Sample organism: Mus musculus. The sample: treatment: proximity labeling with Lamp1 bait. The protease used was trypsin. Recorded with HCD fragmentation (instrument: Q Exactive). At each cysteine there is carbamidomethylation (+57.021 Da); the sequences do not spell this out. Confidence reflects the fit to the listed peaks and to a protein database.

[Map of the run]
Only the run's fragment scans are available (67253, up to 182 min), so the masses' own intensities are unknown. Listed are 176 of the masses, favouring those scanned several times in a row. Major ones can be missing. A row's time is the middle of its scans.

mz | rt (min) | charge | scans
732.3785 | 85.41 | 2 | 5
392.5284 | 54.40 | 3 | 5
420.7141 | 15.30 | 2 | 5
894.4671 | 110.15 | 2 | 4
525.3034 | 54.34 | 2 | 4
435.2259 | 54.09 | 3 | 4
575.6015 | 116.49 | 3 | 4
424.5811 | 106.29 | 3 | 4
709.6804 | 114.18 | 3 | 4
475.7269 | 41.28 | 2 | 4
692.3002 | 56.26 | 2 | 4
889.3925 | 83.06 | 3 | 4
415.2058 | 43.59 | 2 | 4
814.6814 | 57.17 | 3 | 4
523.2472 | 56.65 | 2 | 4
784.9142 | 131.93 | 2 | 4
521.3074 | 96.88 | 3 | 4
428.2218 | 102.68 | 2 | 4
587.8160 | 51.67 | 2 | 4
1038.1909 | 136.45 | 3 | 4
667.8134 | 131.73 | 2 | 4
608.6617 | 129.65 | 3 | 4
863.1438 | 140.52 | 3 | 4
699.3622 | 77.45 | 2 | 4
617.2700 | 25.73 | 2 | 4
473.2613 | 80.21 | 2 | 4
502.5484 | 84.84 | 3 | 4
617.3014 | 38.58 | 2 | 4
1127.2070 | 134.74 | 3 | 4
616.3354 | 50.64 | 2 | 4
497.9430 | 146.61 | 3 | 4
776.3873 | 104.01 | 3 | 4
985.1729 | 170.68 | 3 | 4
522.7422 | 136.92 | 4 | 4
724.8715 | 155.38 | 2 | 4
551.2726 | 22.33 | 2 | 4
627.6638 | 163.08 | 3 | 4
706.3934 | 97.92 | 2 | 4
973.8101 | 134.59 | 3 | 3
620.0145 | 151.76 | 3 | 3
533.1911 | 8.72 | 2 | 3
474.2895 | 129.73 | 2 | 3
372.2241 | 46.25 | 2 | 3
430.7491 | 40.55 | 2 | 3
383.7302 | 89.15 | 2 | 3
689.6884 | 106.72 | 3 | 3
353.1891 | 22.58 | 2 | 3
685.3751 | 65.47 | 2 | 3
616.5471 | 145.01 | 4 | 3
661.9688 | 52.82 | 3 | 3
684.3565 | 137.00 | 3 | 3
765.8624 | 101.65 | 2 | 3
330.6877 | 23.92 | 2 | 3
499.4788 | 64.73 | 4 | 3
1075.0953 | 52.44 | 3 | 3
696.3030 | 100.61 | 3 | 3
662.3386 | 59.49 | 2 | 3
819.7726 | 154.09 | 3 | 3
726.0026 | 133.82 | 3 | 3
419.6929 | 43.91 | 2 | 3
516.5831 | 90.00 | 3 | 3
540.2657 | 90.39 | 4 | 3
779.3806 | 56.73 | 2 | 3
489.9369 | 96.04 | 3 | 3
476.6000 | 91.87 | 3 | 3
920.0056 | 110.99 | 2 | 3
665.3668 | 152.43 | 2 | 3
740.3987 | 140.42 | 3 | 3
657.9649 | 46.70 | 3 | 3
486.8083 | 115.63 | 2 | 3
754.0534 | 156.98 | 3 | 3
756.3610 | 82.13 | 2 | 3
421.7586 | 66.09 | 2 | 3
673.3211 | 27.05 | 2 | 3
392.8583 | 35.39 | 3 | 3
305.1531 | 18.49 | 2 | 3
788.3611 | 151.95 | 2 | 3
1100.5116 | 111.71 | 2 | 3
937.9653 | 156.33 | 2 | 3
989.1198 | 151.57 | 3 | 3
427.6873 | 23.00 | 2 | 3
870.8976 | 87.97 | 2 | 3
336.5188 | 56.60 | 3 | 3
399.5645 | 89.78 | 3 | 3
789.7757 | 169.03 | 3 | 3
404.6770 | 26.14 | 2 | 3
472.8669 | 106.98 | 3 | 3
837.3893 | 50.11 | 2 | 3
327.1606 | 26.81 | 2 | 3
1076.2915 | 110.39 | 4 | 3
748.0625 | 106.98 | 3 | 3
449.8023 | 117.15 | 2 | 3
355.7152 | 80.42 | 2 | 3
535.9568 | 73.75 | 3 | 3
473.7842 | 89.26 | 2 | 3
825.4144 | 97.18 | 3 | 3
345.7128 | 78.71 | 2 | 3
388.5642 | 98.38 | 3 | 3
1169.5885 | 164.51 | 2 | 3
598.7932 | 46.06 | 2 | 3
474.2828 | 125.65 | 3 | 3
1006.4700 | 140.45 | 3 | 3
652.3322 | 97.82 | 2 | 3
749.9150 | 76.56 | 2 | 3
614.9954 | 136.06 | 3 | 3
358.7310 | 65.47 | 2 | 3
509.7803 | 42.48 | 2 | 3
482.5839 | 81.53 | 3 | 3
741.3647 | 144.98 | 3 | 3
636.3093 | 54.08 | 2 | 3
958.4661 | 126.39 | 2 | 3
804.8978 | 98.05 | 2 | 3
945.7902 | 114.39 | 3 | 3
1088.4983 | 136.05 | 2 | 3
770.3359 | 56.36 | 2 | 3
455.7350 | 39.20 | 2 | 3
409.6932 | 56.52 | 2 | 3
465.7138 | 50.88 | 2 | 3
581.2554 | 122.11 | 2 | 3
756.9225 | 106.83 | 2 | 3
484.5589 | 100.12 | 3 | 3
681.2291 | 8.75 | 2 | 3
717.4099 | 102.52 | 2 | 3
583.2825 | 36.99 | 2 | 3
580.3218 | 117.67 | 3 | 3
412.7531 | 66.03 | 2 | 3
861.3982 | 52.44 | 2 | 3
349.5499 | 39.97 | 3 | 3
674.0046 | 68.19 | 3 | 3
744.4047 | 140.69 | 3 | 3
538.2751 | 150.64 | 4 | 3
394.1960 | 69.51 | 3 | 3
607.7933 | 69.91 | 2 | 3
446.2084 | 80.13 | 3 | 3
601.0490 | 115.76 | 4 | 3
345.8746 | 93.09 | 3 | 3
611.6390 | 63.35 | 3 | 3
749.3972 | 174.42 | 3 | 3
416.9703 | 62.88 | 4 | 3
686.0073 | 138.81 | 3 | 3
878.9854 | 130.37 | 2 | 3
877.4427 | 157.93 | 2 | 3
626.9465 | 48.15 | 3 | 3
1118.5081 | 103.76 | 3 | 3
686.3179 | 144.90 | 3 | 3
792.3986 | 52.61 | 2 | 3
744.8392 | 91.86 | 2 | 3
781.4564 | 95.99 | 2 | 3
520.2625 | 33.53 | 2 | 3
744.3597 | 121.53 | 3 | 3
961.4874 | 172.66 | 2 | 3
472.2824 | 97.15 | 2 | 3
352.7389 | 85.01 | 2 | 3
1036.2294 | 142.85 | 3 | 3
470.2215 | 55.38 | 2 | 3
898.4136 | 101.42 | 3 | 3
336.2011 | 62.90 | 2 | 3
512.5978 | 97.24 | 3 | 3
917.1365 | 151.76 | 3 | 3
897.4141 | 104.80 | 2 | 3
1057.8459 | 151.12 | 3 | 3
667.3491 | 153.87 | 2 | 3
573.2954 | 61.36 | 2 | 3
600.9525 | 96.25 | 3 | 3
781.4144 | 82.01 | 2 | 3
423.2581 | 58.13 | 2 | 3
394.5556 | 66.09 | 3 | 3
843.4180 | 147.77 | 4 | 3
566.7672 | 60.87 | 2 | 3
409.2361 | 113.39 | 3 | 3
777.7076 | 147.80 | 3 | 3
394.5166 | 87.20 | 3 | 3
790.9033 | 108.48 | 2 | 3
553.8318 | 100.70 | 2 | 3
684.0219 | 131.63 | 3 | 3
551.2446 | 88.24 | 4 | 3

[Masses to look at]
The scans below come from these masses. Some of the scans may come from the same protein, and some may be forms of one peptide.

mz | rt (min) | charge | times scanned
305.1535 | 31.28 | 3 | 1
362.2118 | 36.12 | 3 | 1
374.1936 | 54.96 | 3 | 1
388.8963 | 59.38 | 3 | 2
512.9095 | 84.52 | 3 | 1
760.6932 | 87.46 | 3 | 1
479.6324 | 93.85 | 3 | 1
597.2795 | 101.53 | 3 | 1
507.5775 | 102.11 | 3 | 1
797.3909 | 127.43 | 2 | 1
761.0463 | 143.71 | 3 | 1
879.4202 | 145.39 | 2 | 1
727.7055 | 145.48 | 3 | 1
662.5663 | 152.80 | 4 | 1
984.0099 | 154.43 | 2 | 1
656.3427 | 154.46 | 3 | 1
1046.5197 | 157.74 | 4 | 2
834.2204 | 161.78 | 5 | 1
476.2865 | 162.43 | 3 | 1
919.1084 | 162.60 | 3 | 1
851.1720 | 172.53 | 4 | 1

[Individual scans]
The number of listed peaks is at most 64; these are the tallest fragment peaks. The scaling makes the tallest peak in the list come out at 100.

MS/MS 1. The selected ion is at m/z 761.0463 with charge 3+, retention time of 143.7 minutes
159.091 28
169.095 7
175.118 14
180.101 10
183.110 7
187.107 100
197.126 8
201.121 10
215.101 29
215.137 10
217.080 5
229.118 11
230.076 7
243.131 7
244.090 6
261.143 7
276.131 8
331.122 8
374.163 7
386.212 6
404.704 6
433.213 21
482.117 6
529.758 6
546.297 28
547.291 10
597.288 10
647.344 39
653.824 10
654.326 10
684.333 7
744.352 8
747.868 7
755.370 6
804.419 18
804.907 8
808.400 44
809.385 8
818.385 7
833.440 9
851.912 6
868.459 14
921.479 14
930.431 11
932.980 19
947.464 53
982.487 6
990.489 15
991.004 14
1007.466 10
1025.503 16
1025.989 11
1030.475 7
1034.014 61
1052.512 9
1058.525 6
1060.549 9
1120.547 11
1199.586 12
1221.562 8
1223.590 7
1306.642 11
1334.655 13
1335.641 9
Ions assigned:
| m/z | ion |
|---|---|
| 159.09 | W immonium |
| 175.12 | y1 |
| 187.11 | a2 |
| 197.13 | internal TL-H2O |
| 215.10 | b2 |
| 215.14 | internal TL |
| 433.21 | y4 |
| 529.76 | b9++ |
| 546.30 | y5 |
| 647.34 | y6 |
| 744.35 | y7-NH3 |
| 747.87 | y12++ |
| 755.37 | parent-NH3+++ |
| 804.42 | y13++ |
| 809.39 | b13-NH3++ |
| 868.46 | y14++ |
| 930.43 | y8-NH3 |
| 932.98 | y15++ |
| 947.46 | y8 |
| 990.49 | y16++ |
| 1025.50 | b17++ |
| 1034.01 | y17++ |
| 1060.55 | y9 |
| 1221.56 | b10 |
| 1334.66 | b11 |
First choice: DVSDEKLRDYIWNTLNSGR - confident, 99%

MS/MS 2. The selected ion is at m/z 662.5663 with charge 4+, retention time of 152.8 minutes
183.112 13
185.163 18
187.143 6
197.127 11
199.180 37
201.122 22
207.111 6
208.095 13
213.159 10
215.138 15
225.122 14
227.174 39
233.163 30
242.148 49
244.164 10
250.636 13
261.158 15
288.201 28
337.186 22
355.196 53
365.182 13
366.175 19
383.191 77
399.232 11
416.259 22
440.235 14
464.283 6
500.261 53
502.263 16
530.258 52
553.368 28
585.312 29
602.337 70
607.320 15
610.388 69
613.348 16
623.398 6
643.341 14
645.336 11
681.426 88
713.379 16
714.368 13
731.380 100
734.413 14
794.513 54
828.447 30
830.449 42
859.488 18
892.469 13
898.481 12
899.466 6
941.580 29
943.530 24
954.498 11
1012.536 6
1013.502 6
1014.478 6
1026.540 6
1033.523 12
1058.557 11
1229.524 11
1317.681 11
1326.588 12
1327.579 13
Ions assigned: no ion series assigned
First choice: unassigned

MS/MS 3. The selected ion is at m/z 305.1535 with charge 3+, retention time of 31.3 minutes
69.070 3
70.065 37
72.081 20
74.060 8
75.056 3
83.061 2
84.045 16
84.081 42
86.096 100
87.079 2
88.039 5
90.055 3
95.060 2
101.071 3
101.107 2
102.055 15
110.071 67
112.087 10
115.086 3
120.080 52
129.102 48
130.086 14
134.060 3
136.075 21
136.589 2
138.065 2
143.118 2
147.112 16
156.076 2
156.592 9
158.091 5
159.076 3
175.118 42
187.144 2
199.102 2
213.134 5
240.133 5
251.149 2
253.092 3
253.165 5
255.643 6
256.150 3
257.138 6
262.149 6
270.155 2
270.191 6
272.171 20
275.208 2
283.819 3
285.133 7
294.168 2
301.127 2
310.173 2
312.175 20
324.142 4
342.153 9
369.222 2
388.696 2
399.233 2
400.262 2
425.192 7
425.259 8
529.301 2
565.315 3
Ions assigned:
| m/z | ion |
|---|---|
| 86.10 | L/I immonium |
| 110.07 | H immonium |
| 112.09 | R-NH3 immonium |
| 120.08 | F immonium |
| 156.59 | y2++ |
| 158.09 | y1-NH3 |
| 175.12 | y1 |
| 213.13 | y3++ |
| 251.15 | internal LH |
| 257.14 | a2 |
| 283.82 | parent-CH4SO+++ |
| 285.13 | b2 |
| 312.18 | y2 |
| 324.14 | b3-H2O |
| 342.15 | b3 |
| 388.70 | y6++ |
| 425.19 | b4-CH4SO |
| 425.26 | y3 |
| 565.32 | y5-CH4SO |
First choice: HFGM[+15.9949]LHR - confident, 99%

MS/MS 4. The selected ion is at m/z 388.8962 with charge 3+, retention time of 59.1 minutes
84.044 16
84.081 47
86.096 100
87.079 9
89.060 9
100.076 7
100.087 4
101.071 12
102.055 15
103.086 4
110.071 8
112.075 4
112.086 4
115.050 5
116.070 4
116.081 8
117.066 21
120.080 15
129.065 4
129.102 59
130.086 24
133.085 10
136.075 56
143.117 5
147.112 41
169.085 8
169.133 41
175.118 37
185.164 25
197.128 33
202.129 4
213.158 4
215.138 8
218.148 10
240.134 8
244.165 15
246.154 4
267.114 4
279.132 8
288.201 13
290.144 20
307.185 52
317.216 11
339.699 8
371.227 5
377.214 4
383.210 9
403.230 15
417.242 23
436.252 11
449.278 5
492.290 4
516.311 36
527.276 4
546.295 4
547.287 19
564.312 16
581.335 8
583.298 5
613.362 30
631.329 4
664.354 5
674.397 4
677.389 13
Ions assigned:
| m/z | ion |
|---|---|
| 84.08 | K-NH3 immonium |
| 120.08 | F immonium |
| 129.10 | y1-H2O |
| 130.09 | y1-NH3 |
| 147.11 | y1 |
| 169.13 | a2 |
| 197.13 | b2 |
| 436.25 | y8++ |
First choice: VPPVPPNVAFK - fairly confident, 85%

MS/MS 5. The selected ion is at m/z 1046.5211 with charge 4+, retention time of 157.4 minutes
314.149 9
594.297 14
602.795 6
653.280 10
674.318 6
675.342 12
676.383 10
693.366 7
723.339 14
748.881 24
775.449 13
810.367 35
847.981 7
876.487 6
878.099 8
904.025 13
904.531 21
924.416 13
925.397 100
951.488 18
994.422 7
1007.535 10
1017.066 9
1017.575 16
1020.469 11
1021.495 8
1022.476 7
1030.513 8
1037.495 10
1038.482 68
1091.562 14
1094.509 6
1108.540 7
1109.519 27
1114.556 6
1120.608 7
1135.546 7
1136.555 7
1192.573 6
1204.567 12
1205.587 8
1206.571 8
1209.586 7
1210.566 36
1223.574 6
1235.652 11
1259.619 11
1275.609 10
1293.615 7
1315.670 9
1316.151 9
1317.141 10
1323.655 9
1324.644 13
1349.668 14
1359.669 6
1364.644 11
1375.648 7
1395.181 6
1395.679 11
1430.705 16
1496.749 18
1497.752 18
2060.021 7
Ions assigned:
| m/z | ion |
|---|---|
| 594.30 | y5 |
| 675.34 | b13++ |
| 676.38 | b7 |
| 723.34 | y6 |
| 748.88 | b14++ |
| 775.45 | b8 |
| 810.37 | y7 |
| 876.49 | b9 |
| 925.40 | y8 |
| 1007.54 | b10 |
| 1020.47 | y9-H2O |
| 1021.50 | b19-NH3++ |
| 1030.51 | parent-CH4SO++++ |
| 1038.48 | y9 |
| 1109.52 | y10 |
| 1120.61 | b11 |
| 1192.57 | y11-H2O |
| 1210.57 | y11 |
| 1235.65 | b12 |
| 1259.62 | b23++ |
| 1316.15 | b24++ |
| 1323.66 | y12 |
| 1349.67 | b13 |
| 1359.67 | b25++ |
| 1395.18 | b26++ |
| 1395.68 | b26++ 13C |
| 1430.71 | b27++ |
| 1496.75 | b14 |
| 1497.75 | b14 13C |
First choice: AALPSHVVTMLDNFPTNLHPM[+15.9949]SQLSAAITALN[+0.9840]SESNFAR - fairly confident, 90%

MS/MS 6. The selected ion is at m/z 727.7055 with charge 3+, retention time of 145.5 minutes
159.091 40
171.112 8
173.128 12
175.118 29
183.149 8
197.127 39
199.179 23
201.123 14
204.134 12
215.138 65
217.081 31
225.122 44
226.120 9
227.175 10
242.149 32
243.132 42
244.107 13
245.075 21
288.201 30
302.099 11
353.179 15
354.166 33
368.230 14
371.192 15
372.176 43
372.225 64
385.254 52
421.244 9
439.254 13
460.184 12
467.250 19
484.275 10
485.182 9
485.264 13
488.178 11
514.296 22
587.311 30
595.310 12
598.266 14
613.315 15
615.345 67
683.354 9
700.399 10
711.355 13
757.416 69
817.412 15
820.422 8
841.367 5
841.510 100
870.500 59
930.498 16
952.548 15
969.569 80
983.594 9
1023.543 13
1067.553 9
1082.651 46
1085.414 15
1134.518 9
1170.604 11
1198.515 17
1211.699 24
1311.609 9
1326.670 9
Ions assigned:
| m/z | ion |
|---|---|
| 159.09 | W immonium |
| 204.13 | y2 |
| 217.08 | a2 |
| 226.12 | internal PAG |
| 245.08 | b2 |
| 302.10 | b3 |
| 372.23 | y4 |
| 460.18 | a4 |
| 485.18 | internal AEHM[+15.9949] |
| 488.18 | b4 |
| 587.31 | y6 |
| 700.40 | y7 |
| 757.42 | y8 |
| 870.50 | y9 |
| 983.59 | y10 |
| 1085.41 | b9 |
| 1134.52 | b10-CH4SO |
| 1198.52 | b10 |
| 1311.61 | b11 |
First choice: DEGWLAEHM[+15.9949]LILGITNPAGK - confident, 99%

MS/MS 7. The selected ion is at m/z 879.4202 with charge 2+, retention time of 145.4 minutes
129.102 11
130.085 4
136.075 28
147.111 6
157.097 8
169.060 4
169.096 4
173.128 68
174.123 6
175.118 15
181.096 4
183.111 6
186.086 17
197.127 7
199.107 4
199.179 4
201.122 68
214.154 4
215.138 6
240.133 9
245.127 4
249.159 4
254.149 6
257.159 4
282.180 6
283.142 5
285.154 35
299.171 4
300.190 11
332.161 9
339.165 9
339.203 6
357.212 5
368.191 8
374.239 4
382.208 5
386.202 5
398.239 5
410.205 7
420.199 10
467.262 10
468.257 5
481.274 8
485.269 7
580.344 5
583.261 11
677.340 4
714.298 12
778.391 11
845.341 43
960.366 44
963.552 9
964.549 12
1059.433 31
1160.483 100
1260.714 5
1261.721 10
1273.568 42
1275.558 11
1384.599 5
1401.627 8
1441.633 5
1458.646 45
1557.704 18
Ions assigned:
| m/z | ion |
|---|---|
| 129.10 | internal VG-CO |
| 136.08 | Y immonium |
| 157.10 | internal VG |
| 173.13 | a2 |
| 175.12 | y1 |
| 183.11 | b2-H2O |
| 186.09 | internal GQ |
| 197.13 | internal IT-H2O |
| 201.12 | b2 |
| 215.14 | internal IT |
| 282.18 | b3-H2O |
| 285.15 | internal VGQ |
| 299.17 | internal GQI |
| 300.19 | b3 |
| 339.20 | b4-H2O |
| 357.21 | b4 |
| 398.24 | internal VGQI |
| 420.20 | y4 |
| 467.26 | b5-H2O |
| 485.27 | b5 |
| 580.34 | b6-H2O |
| 583.26 | y5 |
| 714.30 | y6 |
| 845.34 | y7 |
| 960.37 | y8 |
| 1059.43 | y9 |
| 1160.48 | y10 |
| 1273.57 | y11 |
| 1384.60 | y12-NH3 |
| 1401.63 | y12 |
| 1441.63 | y13-NH3 |
| 1458.65 | y13 |
| 1557.70 | y14 |
First choice: TVVGQITVDMMYGGMR - confident, 99%

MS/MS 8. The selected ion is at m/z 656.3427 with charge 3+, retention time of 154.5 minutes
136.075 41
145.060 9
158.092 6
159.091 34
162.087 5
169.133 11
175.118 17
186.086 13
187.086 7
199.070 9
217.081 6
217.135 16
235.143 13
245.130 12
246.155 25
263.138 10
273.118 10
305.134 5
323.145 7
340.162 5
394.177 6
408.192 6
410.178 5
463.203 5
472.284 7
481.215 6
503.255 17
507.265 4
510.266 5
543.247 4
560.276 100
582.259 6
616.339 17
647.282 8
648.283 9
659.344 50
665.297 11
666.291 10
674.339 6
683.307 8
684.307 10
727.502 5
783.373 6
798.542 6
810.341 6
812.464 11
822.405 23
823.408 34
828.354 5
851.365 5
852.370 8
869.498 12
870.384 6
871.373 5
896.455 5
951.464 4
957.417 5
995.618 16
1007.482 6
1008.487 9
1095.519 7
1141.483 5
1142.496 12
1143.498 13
Ions assigned:
| m/z | ion |
|---|---|
| 136.08 | Y immonium |
| 158.09 | y1-NH3 |
| 175.12 | y1 |
| 217.14 | a2 |
| 245.13 | b2 |
| 394.18 | internal MYV |
| 408.19 | b3 |
| 472.28 | y4 |
| 507.27 | b4 |
| 616.34 | y6 |
| 674.34 | y13++ |
| 812.46 | y8 |
| 869.50 | y9 |
First choice: IMYVLPFSM[+15.9949]GPVGSPLSR - confident, 99%

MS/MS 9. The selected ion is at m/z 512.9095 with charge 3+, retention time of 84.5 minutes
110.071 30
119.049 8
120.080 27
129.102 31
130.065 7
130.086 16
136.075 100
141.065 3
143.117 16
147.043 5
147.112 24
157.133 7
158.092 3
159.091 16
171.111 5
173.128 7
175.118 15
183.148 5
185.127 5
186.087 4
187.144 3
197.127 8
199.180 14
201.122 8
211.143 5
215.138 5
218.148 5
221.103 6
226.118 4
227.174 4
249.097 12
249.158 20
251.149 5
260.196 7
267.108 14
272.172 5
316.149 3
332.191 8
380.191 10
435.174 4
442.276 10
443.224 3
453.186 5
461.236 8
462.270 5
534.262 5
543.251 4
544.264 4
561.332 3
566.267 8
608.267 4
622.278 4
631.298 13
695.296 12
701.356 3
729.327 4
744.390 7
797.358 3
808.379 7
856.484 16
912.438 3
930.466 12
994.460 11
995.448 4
Ions assigned:
| m/z | ion |
|---|---|
| 110.07 | H immonium |
| 129.10 | y1-H2O |
| 130.09 | y1-NH3 |
| 136.08 | Y immonium |
| 147.11 | y1 |
| 158.09 | internal GQ-CO |
| 159.09 | W immonium |
| 173.13 | internal LS-CO |
| 186.09 | internal GQ |
| 201.12 | internal LS |
| 249.10 | internal EH-H2O |
| 249.16 | a2 |
| 267.11 | internal EH |
| 332.19 | y3 |
| 380.19 | internal LEH |
| 435.17 | internal EHW-H2O |
| 443.22 | y4-H2O |
| 453.19 | internal EHW |
| 461.24 | y4 |
| 534.26 | y9-CH4SO++ |
| 543.25 | b4 |
| 566.27 | y9++ |
| 608.27 | y5 |
| 622.28 | y10-NH3++ |
| 631.30 | y6-CH4SO |
| 695.30 | y6 |
| 729.33 | b5 |
| 808.38 | y7 |
| 930.47 | y8-CH4SO |
| 994.46 | y8 |
First choice: YLEHWLSM[+15.9949]EGQK - confident, 99%

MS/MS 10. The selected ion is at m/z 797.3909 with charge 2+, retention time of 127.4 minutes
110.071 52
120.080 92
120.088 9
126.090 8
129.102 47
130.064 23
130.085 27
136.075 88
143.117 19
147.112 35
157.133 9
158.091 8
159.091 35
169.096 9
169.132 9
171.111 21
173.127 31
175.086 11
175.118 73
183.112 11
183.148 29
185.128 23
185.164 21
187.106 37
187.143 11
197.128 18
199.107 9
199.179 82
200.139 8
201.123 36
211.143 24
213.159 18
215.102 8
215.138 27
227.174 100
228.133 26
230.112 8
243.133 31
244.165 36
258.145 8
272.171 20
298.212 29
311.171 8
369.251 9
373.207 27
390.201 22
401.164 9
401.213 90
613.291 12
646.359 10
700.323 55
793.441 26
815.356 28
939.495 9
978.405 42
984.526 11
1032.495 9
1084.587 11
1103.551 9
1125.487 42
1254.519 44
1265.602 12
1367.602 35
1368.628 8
Ions assigned:
| m/z | ion |
|---|---|
| 120.08 | F immonium |
| 136.08 | Y immonium |
| 158.09 | y1-NH3 |
| 175.12 | y1 |
| 199.18 | a2 |
| 215.14 | internal IE-CO |
| 227.17 | b2 |
| 243.13 | internal IE |
| 390.20 | internal IEF |
| 401.21 | y3 |
| 613.29 | y5 |
| 700.32 | y6 |
| 815.36 | y7 |
| 978.41 | y8 |
| 1125.49 | y9 |
| 1254.52 | y10 |
| 1367.60 | y11 |
First choice: LLIEFYDSPDPER - confident, 99%

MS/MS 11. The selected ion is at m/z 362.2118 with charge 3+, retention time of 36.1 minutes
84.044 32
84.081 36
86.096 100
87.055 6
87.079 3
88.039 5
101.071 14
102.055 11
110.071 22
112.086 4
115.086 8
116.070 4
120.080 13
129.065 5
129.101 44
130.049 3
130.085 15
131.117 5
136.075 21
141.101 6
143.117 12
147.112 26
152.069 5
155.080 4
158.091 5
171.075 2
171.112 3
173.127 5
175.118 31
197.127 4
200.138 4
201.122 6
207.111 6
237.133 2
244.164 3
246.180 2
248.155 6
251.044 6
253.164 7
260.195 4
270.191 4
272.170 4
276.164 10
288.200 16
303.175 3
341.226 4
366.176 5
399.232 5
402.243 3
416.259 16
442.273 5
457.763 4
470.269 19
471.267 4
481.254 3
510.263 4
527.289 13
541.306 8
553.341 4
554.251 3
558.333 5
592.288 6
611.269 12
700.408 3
Ions assigned:
| m/z | ion |
|---|---|
| 84.04 | E-H2O immonium |
| 86.10 | L/I immonium |
| 101.07 | Q immonium |
| 102.06 | E immonium |
| 112.09 | R-NH3 immonium |
| 158.09 | y1-NH3 |
| 175.12 | y1 |
| 253.16 | b2-NH3 |
| 270.19 | b2 |
| 288.20 | y2 |
| 341.23 | b3 |
| 399.23 | y3-NH3 |
| 416.26 | y3 |
| 442.27 | a4 |
| 470.27 | b4 |
| 527.29 | y4-NH3 |
| 541.31 | b5 |
First choice: LRAEAQQLR - confident, 99%

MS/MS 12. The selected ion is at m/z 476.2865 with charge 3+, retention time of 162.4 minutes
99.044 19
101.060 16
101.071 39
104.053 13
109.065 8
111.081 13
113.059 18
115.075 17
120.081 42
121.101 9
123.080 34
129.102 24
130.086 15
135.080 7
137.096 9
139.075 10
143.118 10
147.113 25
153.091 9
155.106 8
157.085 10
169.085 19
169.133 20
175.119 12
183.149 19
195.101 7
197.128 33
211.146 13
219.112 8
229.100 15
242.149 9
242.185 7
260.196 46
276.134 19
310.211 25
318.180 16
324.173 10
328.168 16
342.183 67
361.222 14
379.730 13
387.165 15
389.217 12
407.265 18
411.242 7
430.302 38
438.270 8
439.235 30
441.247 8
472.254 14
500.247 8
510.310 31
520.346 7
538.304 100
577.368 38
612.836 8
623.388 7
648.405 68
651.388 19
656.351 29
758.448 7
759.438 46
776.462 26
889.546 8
Ions assigned:
| m/z | ion |
|---|---|
| 101.07 | Q immonium |
| 104.05 | M immonium |
| 120.08 | F immonium |
| 129.10 | y1-H2O |
| 130.09 | y1-NH3 |
| 147.11 | y1 |
| 169.13 | internal PV-CO |
| 183.15 | internal PI-CO |
| 197.13 | internal PV |
| 211.15 | internal PI |
| 219.11 | internal AF |
| 229.10 | b2 |
| 242.15 | internal IQ |
| 242.19 | y2-H2O |
| 260.20 | y2 |
| 276.13 | internal AFG |
| 310.21 | internal IPV |
| 318.18 | internal FGI |
| 324.17 | b3-H2O |
| 342.18 | b3 |
| 389.22 | internal AFGI |
| 407.27 | internal PIPV |
| 411.24 | a4 |
| 430.30 | y4 |
| 438.27 | internal PVIQ |
| 439.24 | b4 |
| 510.31 | a5 |
| 520.35 | internal PIPVI |
| 538.30 | b5 |
| 577.37 | y5 |
| 648.41 | y6 |
| 651.39 | b6 |
| 759.44 | y7-NH3 |
| 776.46 | y7 |
| 889.55 | y8 |
First choice: MPIPVIQAFGILK - confident, 99%

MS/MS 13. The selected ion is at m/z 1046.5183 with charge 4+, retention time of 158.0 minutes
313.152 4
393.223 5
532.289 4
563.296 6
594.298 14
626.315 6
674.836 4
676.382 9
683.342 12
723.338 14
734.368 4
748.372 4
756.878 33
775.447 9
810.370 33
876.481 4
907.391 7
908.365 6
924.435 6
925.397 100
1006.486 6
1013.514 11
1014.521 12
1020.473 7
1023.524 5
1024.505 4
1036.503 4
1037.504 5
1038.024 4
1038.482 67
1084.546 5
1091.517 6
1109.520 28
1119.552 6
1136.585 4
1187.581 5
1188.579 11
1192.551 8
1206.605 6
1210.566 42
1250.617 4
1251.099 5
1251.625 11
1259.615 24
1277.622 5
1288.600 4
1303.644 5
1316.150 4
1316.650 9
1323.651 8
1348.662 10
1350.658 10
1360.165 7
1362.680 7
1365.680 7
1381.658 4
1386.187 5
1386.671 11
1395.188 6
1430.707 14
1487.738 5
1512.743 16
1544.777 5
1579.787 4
The same precursor as scan 5. A modification may sit on another residue here, which would move the fragments between the two sites. The peaks in common include that scan's y5, y6, y7, y8, y9, y10, y11 and y12.
Ions assigned:
| m/z | ion |
|---|---|
| 313.15 | internal PTN |
| 393.22 | y3 |
| 563.30 | internal PTNLH |
| 594.30 | y5 |
| 626.32 | b12++ |
| 674.84 | b13-NH3++ |
| 676.38 | b7 |
| 683.34 | b13++ |
| 723.34 | y6 |
| 748.37 | b14-NH3++ |
| 756.88 | b14++ |
| 775.45 | b8 |
| 810.37 | y7 |
| 876.48 | b9 |
| 907.39 | y8-H2O |
| 908.37 | y8-NH3 |
| 925.40 | y8 |
| 1006.49 | y19++ |
| 1020.47 | y9-H2O |
| 1023.52 | b10 |
| 1038.02 | b19++ |
| 1038.48 | y9 |
| 1091.52 | y10-H2O |
| 1109.52 | y10 |
| 1192.55 | y11-H2O |
| 1210.57 | y11 |
| 1250.62 | b23-H2O++ |
| 1251.10 | b23-NH3++ |
| 1251.63 | b12 |
| 1259.62 | b23++ |
| 1277.62 | y35+++ |
| 1316.15 | b24++ |
| 1316.65 | b24++ 13C |
| 1323.65 | y12 |
| 1348.66 | b13-NH3 |
| 1350.66 | b25-H2O++ |
| 1365.68 | b13 |
| 1386.19 | b26-H2O++ |
| 1386.67 | b26-NH3++ |
| 1395.19 | b26++ |
| 1430.71 | b27++ |
| 1512.74 | b14 |
First choice: AALPSHVVTM[+15.9949]LDNFPTNLHPMSQLSAAITALN[+0.9840]SESNFAR - confident, 99%

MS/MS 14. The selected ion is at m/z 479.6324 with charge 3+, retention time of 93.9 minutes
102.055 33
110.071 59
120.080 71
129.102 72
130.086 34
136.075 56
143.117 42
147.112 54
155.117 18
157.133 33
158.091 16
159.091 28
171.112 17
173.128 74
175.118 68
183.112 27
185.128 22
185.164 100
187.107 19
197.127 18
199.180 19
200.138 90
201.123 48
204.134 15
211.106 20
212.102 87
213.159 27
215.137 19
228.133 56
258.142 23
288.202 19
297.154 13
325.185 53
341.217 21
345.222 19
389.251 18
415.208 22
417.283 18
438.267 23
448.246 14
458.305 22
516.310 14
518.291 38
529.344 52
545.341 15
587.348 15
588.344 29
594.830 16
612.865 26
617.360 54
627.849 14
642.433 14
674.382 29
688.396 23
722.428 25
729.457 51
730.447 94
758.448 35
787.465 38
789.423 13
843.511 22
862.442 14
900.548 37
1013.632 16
Ions assigned:
| m/z | ion |
|---|---|
| 102.06 | E immonium |
| 129.10 | y1-H2O |
| 130.09 | y1-NH3 |
| 147.11 | y1 |
| 185.16 | a2 |
| 200.14 | y2-H2O |
| 201.12 | y2-NH3 |
| 213.16 | b2 |
| 325.19 | internal PNI |
| 341.22 | internal NIL |
| 417.28 | y4 |
| 438.27 | internal PNIL |
| 545.34 | y5 |
| 612.87 | y11++ |
| 674.38 | y6 |
| 787.47 | y7 |
| 900.55 | y8 |
| 1013.63 | y9 |
First choice: IVPNILLEQGK[+14.0157]AK - fairly confident, 85%

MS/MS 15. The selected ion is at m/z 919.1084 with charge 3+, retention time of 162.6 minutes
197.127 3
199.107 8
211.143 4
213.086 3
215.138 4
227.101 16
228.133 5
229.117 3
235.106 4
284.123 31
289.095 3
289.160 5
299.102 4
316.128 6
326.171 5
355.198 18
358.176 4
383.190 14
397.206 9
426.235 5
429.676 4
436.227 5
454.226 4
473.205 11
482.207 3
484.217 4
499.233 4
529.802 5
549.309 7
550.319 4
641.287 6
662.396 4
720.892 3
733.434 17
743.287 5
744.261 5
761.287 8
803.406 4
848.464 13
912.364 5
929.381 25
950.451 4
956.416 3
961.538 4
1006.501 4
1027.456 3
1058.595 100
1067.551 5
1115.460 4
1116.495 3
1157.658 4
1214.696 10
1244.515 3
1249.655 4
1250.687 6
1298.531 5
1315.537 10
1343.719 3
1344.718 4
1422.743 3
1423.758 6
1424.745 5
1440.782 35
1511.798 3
Ions assigned:
| m/z | ion |
|---|---|
| 197.13 | internal VP |
| 199.11 | internal PE-CO |
| 211.14 | internal PI |
| 213.09 | internal DP |
| 227.10 | internal PE |
| 229.12 | internal ID |
| 284.12 | internal DPA |
| 289.10 | b2 |
| 289.16 | y3 |
| 316.13 | internal WE |
| 326.17 | internal PID |
| 358.18 | internal PIM[+15.9949] |
| 383.19 | internal PEGV |
| 397.21 | internal PIDA |
| 436.23 | y4 |
| 473.21 | internal PIM[+15.9949]D |
| 482.21 | b4-NH3 |
| 484.22 | internal PAWE |
| 499.23 | b4 |
| 529.80 | y10++ |
| 549.31 | y5 |
| 662.40 | y6 |
| 720.89 | y14++ |
| 733.43 | y7 |
| 743.29 | b6-H2O |
| 744.26 | b6-NH3 |
| 761.29 | b6 |
| 848.46 | y8 |
| 912.36 | b8-NH3 |
| 929.38 | b8 |
| 961.54 | y9 |
| 1058.60 | y10 |
| 1115.46 | b9 |
| 1157.66 | y11 |
| 1214.70 | y12 |
| 1244.52 | b10 |
| 1298.53 | b11-NH3 |
| 1315.54 | b11 |
| 1343.72 | y13 |
| 1344.72 | y13 13C |
| 1423.76 | y14-NH3 |
| 1440.78 | y14 |
| 1511.80 | y15 |
First choice: QCPIM[+15.9949]DPAWEAPEGVPIDAIIFGGR - confident, 99%

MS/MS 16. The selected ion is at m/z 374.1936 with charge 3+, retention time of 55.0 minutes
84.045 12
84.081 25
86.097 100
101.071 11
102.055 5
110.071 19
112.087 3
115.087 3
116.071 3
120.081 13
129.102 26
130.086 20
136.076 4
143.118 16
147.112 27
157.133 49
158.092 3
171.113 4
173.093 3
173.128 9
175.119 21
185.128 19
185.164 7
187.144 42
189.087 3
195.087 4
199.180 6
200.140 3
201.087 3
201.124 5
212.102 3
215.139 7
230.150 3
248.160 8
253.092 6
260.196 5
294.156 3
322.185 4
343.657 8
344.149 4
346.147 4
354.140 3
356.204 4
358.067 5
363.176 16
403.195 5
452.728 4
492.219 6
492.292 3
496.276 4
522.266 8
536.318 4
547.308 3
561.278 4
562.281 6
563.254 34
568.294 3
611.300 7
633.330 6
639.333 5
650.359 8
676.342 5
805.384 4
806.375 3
Ions assigned:
| m/z | ion |
|---|---|
| 84.05 | Q-NH3 immonium |
| 86.10 | L/I immonium |
| 101.07 | Q immonium |
| 110.07 | H immonium |
| 112.09 | R-NH3 immonium |
| 120.08 | F immonium |
| 158.09 | y1-NH3 |
| 175.12 | y1 |
| 322.19 | y5++ |
| 343.66 | b6++ |
| 346.15 | b3-NH3 |
| 363.18 | b3 |
First choice: HQPDHAFLR - tentative, 40%

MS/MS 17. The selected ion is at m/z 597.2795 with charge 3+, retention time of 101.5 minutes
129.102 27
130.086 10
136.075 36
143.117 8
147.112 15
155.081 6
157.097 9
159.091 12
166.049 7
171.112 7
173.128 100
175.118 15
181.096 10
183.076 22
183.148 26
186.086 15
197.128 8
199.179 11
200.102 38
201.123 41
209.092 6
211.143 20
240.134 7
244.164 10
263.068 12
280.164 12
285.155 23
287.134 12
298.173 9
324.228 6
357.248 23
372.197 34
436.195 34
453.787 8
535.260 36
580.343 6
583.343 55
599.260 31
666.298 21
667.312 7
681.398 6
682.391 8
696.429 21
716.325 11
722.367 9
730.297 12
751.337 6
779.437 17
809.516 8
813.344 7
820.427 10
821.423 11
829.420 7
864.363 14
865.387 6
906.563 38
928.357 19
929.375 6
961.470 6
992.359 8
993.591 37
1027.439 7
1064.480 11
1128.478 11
Compared with scan 7, the neutral mass is about 31.99 Da heavier. Shared peaks include that scan's b2 and y1. Shifted by that mass: scan 7's y8 to 992.36.
Ions assigned:
| m/z | ion |
|---|---|
| 136.08 | Y immonium |
| 173.13 | a2 |
| 175.12 | y1 |
| 201.12 | b2 |
| 285.16 | internal VGQ |
| 372.20 | y4-CH4SO |
| 436.20 | y4 |
| 535.26 | y5-CH4SO |
| 580.34 | b6-H2O |
| 599.26 | y5 |
| 666.30 | y6-CH4SO |
| 730.30 | y6 |
| 928.36 | y8-CH4SO |
| 992.36 | y8 |
| 1128.48 | y10-CH4SO |
First choice: TVVGQITVDM[+15.9949]MYGGM[+15.9949]R - fairly confident, 90%
Likely also present: AQSPLLPEPLK (2+, m/z 596.85): y1 147.11, b2 200.10, b3 287.13, y3 357.25, y5 583.34, y6 696.43, y8 906.56, y9 993.59

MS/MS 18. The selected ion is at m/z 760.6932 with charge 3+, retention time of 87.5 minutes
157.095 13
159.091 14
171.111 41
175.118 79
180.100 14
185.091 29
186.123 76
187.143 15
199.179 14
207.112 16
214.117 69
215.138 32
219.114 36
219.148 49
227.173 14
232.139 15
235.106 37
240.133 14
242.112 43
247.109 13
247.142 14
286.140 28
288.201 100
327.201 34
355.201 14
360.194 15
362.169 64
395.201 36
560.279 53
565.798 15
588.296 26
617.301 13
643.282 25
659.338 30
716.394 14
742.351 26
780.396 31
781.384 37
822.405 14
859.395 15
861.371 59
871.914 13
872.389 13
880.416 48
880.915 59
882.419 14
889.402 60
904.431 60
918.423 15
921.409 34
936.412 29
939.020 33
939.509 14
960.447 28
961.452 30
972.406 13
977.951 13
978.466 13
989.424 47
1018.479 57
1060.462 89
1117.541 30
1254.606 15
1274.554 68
Ions assigned:
| m/z | ion |
|---|---|
| 175.12 | y1 |
| 219.11 | a2 |
| 232.14 | y2 |
| 247.11 | b2 |
| 360.19 | b3 |
| 617.30 | y6 |
| 872.39 | y9-NH3 |
| 889.40 | y9 |
| 918.42 | b9 |
| 960.45 | y10 |
| 961.45 | y10 13C |
First choice: M[+15.9949]VLAVSDGELTSTAGSQAQGEGR - fairly confident, 90%
Likely also present: ASTIM[+15.9949]PSSSFHVNPTSSEDLR (3+, m/z 760.36): y2 288.20, y8 904.43, y9 1018.48, y10 1117.54, y11 1254.61

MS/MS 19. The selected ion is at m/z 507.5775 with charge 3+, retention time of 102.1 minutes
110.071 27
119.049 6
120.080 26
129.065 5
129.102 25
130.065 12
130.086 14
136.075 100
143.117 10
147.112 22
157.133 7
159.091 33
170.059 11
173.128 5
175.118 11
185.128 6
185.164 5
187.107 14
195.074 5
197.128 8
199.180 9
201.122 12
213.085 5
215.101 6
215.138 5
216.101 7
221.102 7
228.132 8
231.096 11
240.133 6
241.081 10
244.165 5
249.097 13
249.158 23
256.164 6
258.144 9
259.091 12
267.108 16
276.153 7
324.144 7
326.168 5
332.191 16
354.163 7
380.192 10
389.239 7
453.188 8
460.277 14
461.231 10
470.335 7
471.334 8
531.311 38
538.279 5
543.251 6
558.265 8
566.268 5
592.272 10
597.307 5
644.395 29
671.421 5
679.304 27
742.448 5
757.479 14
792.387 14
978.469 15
Relative to scan 9, this peptide measures about 16.00 Da lighter. The peaks in common include that scan's b4, y1, y3 and y4. Shifted by that mass, divided by the ion's charge: scan 9's y5 to 592.27, y6 to 679.30, y7 to 792.39, y8 to 978.47, y9++ to 558.27.
Ions assigned:
| m/z | ion |
|---|---|
| 110.07 | H immonium |
| 129.10 | y1-H2O |
| 130.09 | y1-NH3 |
| 136.08 | Y immonium |
| 147.11 | y1 |
| 159.09 | W immonium |
| 173.13 | internal LS-CO |
| 201.12 | internal LS |
| 249.10 | internal EH-H2O |
| 249.16 | a2 |
| 258.14 | y2-NH3 |
| 267.11 | internal EH |
| 324.14 | internal HW |
| 332.19 | y3 |
| 380.19 | internal LEH |
| 453.19 | internal EHW |
| 461.23 | y4 |
| 543.25 | b4 |
| 558.27 | y9++ |
| 566.27 | internal LEHW |
| 592.27 | y5 |
| 679.30 | y6 |
| 792.39 | y7 |
| 978.47 | y8 |
First choice: YLEHWLSMEGQK - confident, 99%

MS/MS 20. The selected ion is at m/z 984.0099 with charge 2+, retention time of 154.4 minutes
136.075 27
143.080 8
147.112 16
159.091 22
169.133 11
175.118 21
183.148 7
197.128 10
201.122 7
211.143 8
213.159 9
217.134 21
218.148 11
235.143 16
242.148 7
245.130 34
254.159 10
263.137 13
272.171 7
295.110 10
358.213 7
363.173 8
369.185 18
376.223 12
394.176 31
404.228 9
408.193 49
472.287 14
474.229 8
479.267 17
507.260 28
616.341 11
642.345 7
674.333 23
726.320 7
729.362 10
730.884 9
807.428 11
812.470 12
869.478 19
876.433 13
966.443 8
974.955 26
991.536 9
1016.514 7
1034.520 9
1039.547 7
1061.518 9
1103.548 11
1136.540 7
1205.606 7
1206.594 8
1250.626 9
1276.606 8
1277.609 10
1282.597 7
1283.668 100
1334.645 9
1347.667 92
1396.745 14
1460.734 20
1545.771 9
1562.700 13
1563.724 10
Same neutral mass as scan 8, in a different charge state and at about the same time. Recurring here: that scan's b3, b4, y1, y4, y6, y8, y9 and y13++.
Ions assigned:
| m/z | ion |
|---|---|
| 136.08 | Y immonium |
| 169.13 | internal PV-CO |
| 175.12 | y1 |
| 183.15 | internal LP-CO |
| 197.13 | internal PV |
| 201.12 | internal LS |
| 211.14 | internal LP |
| 213.16 | internal VL |
| 217.13 | a2 |
| 235.14 | internal YV-CO |
| 245.13 | b2 |
| 263.14 | internal YV |
| 295.11 | internal MY |
| 358.21 | y3-NH3 |
| 376.22 | internal YVL |
| 394.18 | internal MYV |
| 408.19 | b3 |
| 472.29 | y4 |
| 479.27 | a4 |
| 507.26 | b4 |
| 616.34 | y6 |
| 674.33 | y13++ |
| 730.88 | y14++ |
| 812.47 | y8 |
| 869.48 | y9 |
| 1016.51 | y10 |
| 1039.55 | y11-CH4SO |
| 1103.55 | y11 |
| 1250.63 | y12 |
| 1283.67 | y13-CH4SO |
| 1347.67 | y13 |
| 1396.75 | y14-CH4SO |
| 1460.73 | y14 |
First choice: IMYVLPFSM[+15.9949]GPVGSPLSR - confident, 99%

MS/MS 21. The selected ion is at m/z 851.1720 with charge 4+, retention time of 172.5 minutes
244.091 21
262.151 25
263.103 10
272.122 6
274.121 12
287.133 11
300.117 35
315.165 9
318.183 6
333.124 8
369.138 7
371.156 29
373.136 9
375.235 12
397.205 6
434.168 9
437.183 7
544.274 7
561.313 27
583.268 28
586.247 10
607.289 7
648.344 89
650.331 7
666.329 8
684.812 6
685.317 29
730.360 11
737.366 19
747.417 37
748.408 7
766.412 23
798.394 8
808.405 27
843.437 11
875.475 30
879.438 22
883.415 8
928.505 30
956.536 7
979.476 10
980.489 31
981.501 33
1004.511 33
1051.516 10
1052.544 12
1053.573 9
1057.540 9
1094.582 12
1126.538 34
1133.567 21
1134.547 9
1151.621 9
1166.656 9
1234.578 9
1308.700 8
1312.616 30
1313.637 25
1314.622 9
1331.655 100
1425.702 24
Ions assigned:
| m/z | ion |
|---|---|
| 244.09 | b3 |
| 262.15 | y2 |
| 287.13 | internal TGQ |
| 315.17 | internal QVS |
| 318.18 | internal GLF |
| 333.12 | internal GQM[+15.9949] |
| 373.14 | b4 |
| 375.24 | y3 |
| 397.21 | internal LPEG |
| 434.17 | internal TGQM[+15.9949] |
| 544.27 | internal PEGLF |
| 561.31 | y4 |
| 583.27 | b6 |
| 648.34 | y5 |
| 666.33 | y11++ |
| 747.42 | y6 |
| 875.48 | y7 |
| 979.48 | b10 |
| 980.49 | y17-NH3++ |
| 1004.51 | y8 |
| 1126.54 | b11 |
| 1133.57 | y9 |
| 1312.62 | b12 |
| 1313.64 | y11-H2O |
| 1314.62 | y11-NH3 |
| 1331.66 | y11 |
| 1425.70 | b13 |
First choice: GGEEPLPEGLFWLLVTGQM[+15.9949]PTEEQVSWLSR - confident, 99%

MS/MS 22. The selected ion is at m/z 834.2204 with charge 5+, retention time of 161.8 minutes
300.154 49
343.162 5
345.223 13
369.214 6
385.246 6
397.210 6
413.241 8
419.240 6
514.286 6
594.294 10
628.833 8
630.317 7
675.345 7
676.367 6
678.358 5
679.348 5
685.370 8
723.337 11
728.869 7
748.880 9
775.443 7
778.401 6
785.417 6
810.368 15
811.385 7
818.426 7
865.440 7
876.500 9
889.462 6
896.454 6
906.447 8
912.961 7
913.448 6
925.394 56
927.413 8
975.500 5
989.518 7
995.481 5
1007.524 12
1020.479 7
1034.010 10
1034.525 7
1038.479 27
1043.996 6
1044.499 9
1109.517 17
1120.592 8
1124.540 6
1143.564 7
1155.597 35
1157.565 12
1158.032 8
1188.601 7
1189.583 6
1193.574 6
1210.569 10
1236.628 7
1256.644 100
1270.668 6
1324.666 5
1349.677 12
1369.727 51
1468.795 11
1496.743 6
Relative to scan 13, this peptide measures about 15.98 Da lighter. The peaks in common include that scan's b9, y5, y6, y7, y8, y9, y10 and y11. Moved by the same mass, divided by the ion's charge: that scan's b10 to 1007.52, b13 to 1349.68, b13++ to 675.35, b14 to 1496.74, b14++ to 748.88.
Ions assigned:
| m/z | ion |
|---|---|
| 300.15 | internal ALN[+0.9840] |
| 343.16 | internal LDN |
| 594.29 | y5 |
| 675.35 | b13++ |
| 676.37 | b7 |
| 723.34 | y6 |
| 748.88 | b14++ |
| 775.44 | b8 |
| 810.37 | y7 |
| 876.50 | b9 |
| 925.39 | y8 |
| 989.52 | b10-H2O |
| 1007.52 | b10 |
| 1020.48 | y9-H2O |
| 1038.48 | y9 |
| 1109.52 | y10 |
| 1120.59 | b11 |
| 1210.57 | y11 |
| 1349.68 | b13 |
| 1496.74 | b14 |
First choice: AALPSHVVTMLDNFPTNLHPMSQLSAAITALN[+0.9840]SESNFAR - fairly confident, 90%

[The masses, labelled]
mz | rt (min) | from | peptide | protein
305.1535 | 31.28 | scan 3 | HFGM[+15.9949]LHR | Cdc37
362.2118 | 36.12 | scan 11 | LRAEAQQLR | Cdc37
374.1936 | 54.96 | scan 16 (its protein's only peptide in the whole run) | HQPDHAFLR (only a guess) | Slc4a5, if the peptide is right (rests on one peptide)
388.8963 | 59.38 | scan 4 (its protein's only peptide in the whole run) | VPPVPPNVAFK | Mtf2 (rests on one peptide)
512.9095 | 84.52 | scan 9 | YLEHWLSM[+15.9949]EGQK | Pck2
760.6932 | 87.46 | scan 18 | M[+15.9949]VLAVSDGELTSTAGSQAQGEGR | Rgs14
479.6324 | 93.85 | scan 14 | IVPNILLEQGK[+14.0157]AK | Cs
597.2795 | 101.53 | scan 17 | TVVGQITVDM[+15.9949]MYGGM[+15.9949]R | Cs
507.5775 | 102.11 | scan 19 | YLEHWLSMEGQK | Pck2
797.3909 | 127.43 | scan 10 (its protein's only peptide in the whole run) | LLIEFYDSPDPER | Agpat5 (rests on one peptide)
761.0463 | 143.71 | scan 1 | DVSDEKLRDYIWNTLNSGR | Cs
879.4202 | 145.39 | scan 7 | TVVGQITVDMMYGGMR | Cs
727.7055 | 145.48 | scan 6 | DEGWLAEHM[+15.9949]LILGITNPAGK | Pck2
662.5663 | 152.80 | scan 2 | no label | -
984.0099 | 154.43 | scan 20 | IMYVLPFSM[+15.9949]GPVGSPLSR | Pck2
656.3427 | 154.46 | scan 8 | IMYVLPFSM[+15.9949]GPVGSPLSR | Pck2
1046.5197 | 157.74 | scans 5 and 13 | AALPSHVVTM[+15.9949]LDNFPTNLHPMSQLSAAITALN[+0.9840]SESNFAR | Cs
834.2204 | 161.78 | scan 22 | AALPSHVVTMLDNFPTNLHPMSQLSAAITALN[+0.9840]SESNFAR | Cs
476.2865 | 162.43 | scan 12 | MPIPVIQAFGILK | Fh
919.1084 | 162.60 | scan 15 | QCPIM[+15.9949]DPAWEAPEGVPIDAIIFGGR | Pck2
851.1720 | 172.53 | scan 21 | GGEEPLPEGLFWLLVTGQM[+15.9949]PTEEQVSWLSR | Cs

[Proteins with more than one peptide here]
- Scans 1, 5, 7, 13, 14, 17, 21 and 22: 5 peptides of Citrate synthase, mitochondrial (Cs, Q9CZU6). These scans cover residues 58-73, 110-139, 145-183, 322-340 and 383-395 of its 464 residues.
- Scans 3 and 11: 2 peptides of Hsp90 co-chaperone Cdc37 (Cdc37, Q61081). These scans cover residues 85-93 and 162-168 of its 379 residues.
- Scans 6, 8, 9, 15, 19 and 20: 4 peptides of Phosphoenolpyruvate carboxykinase [GTP], mitochondrial (Pck2, Q8BH04). These scans cover residues 156-173, 275-294, 430-454 and 511-522 of its 640 residues.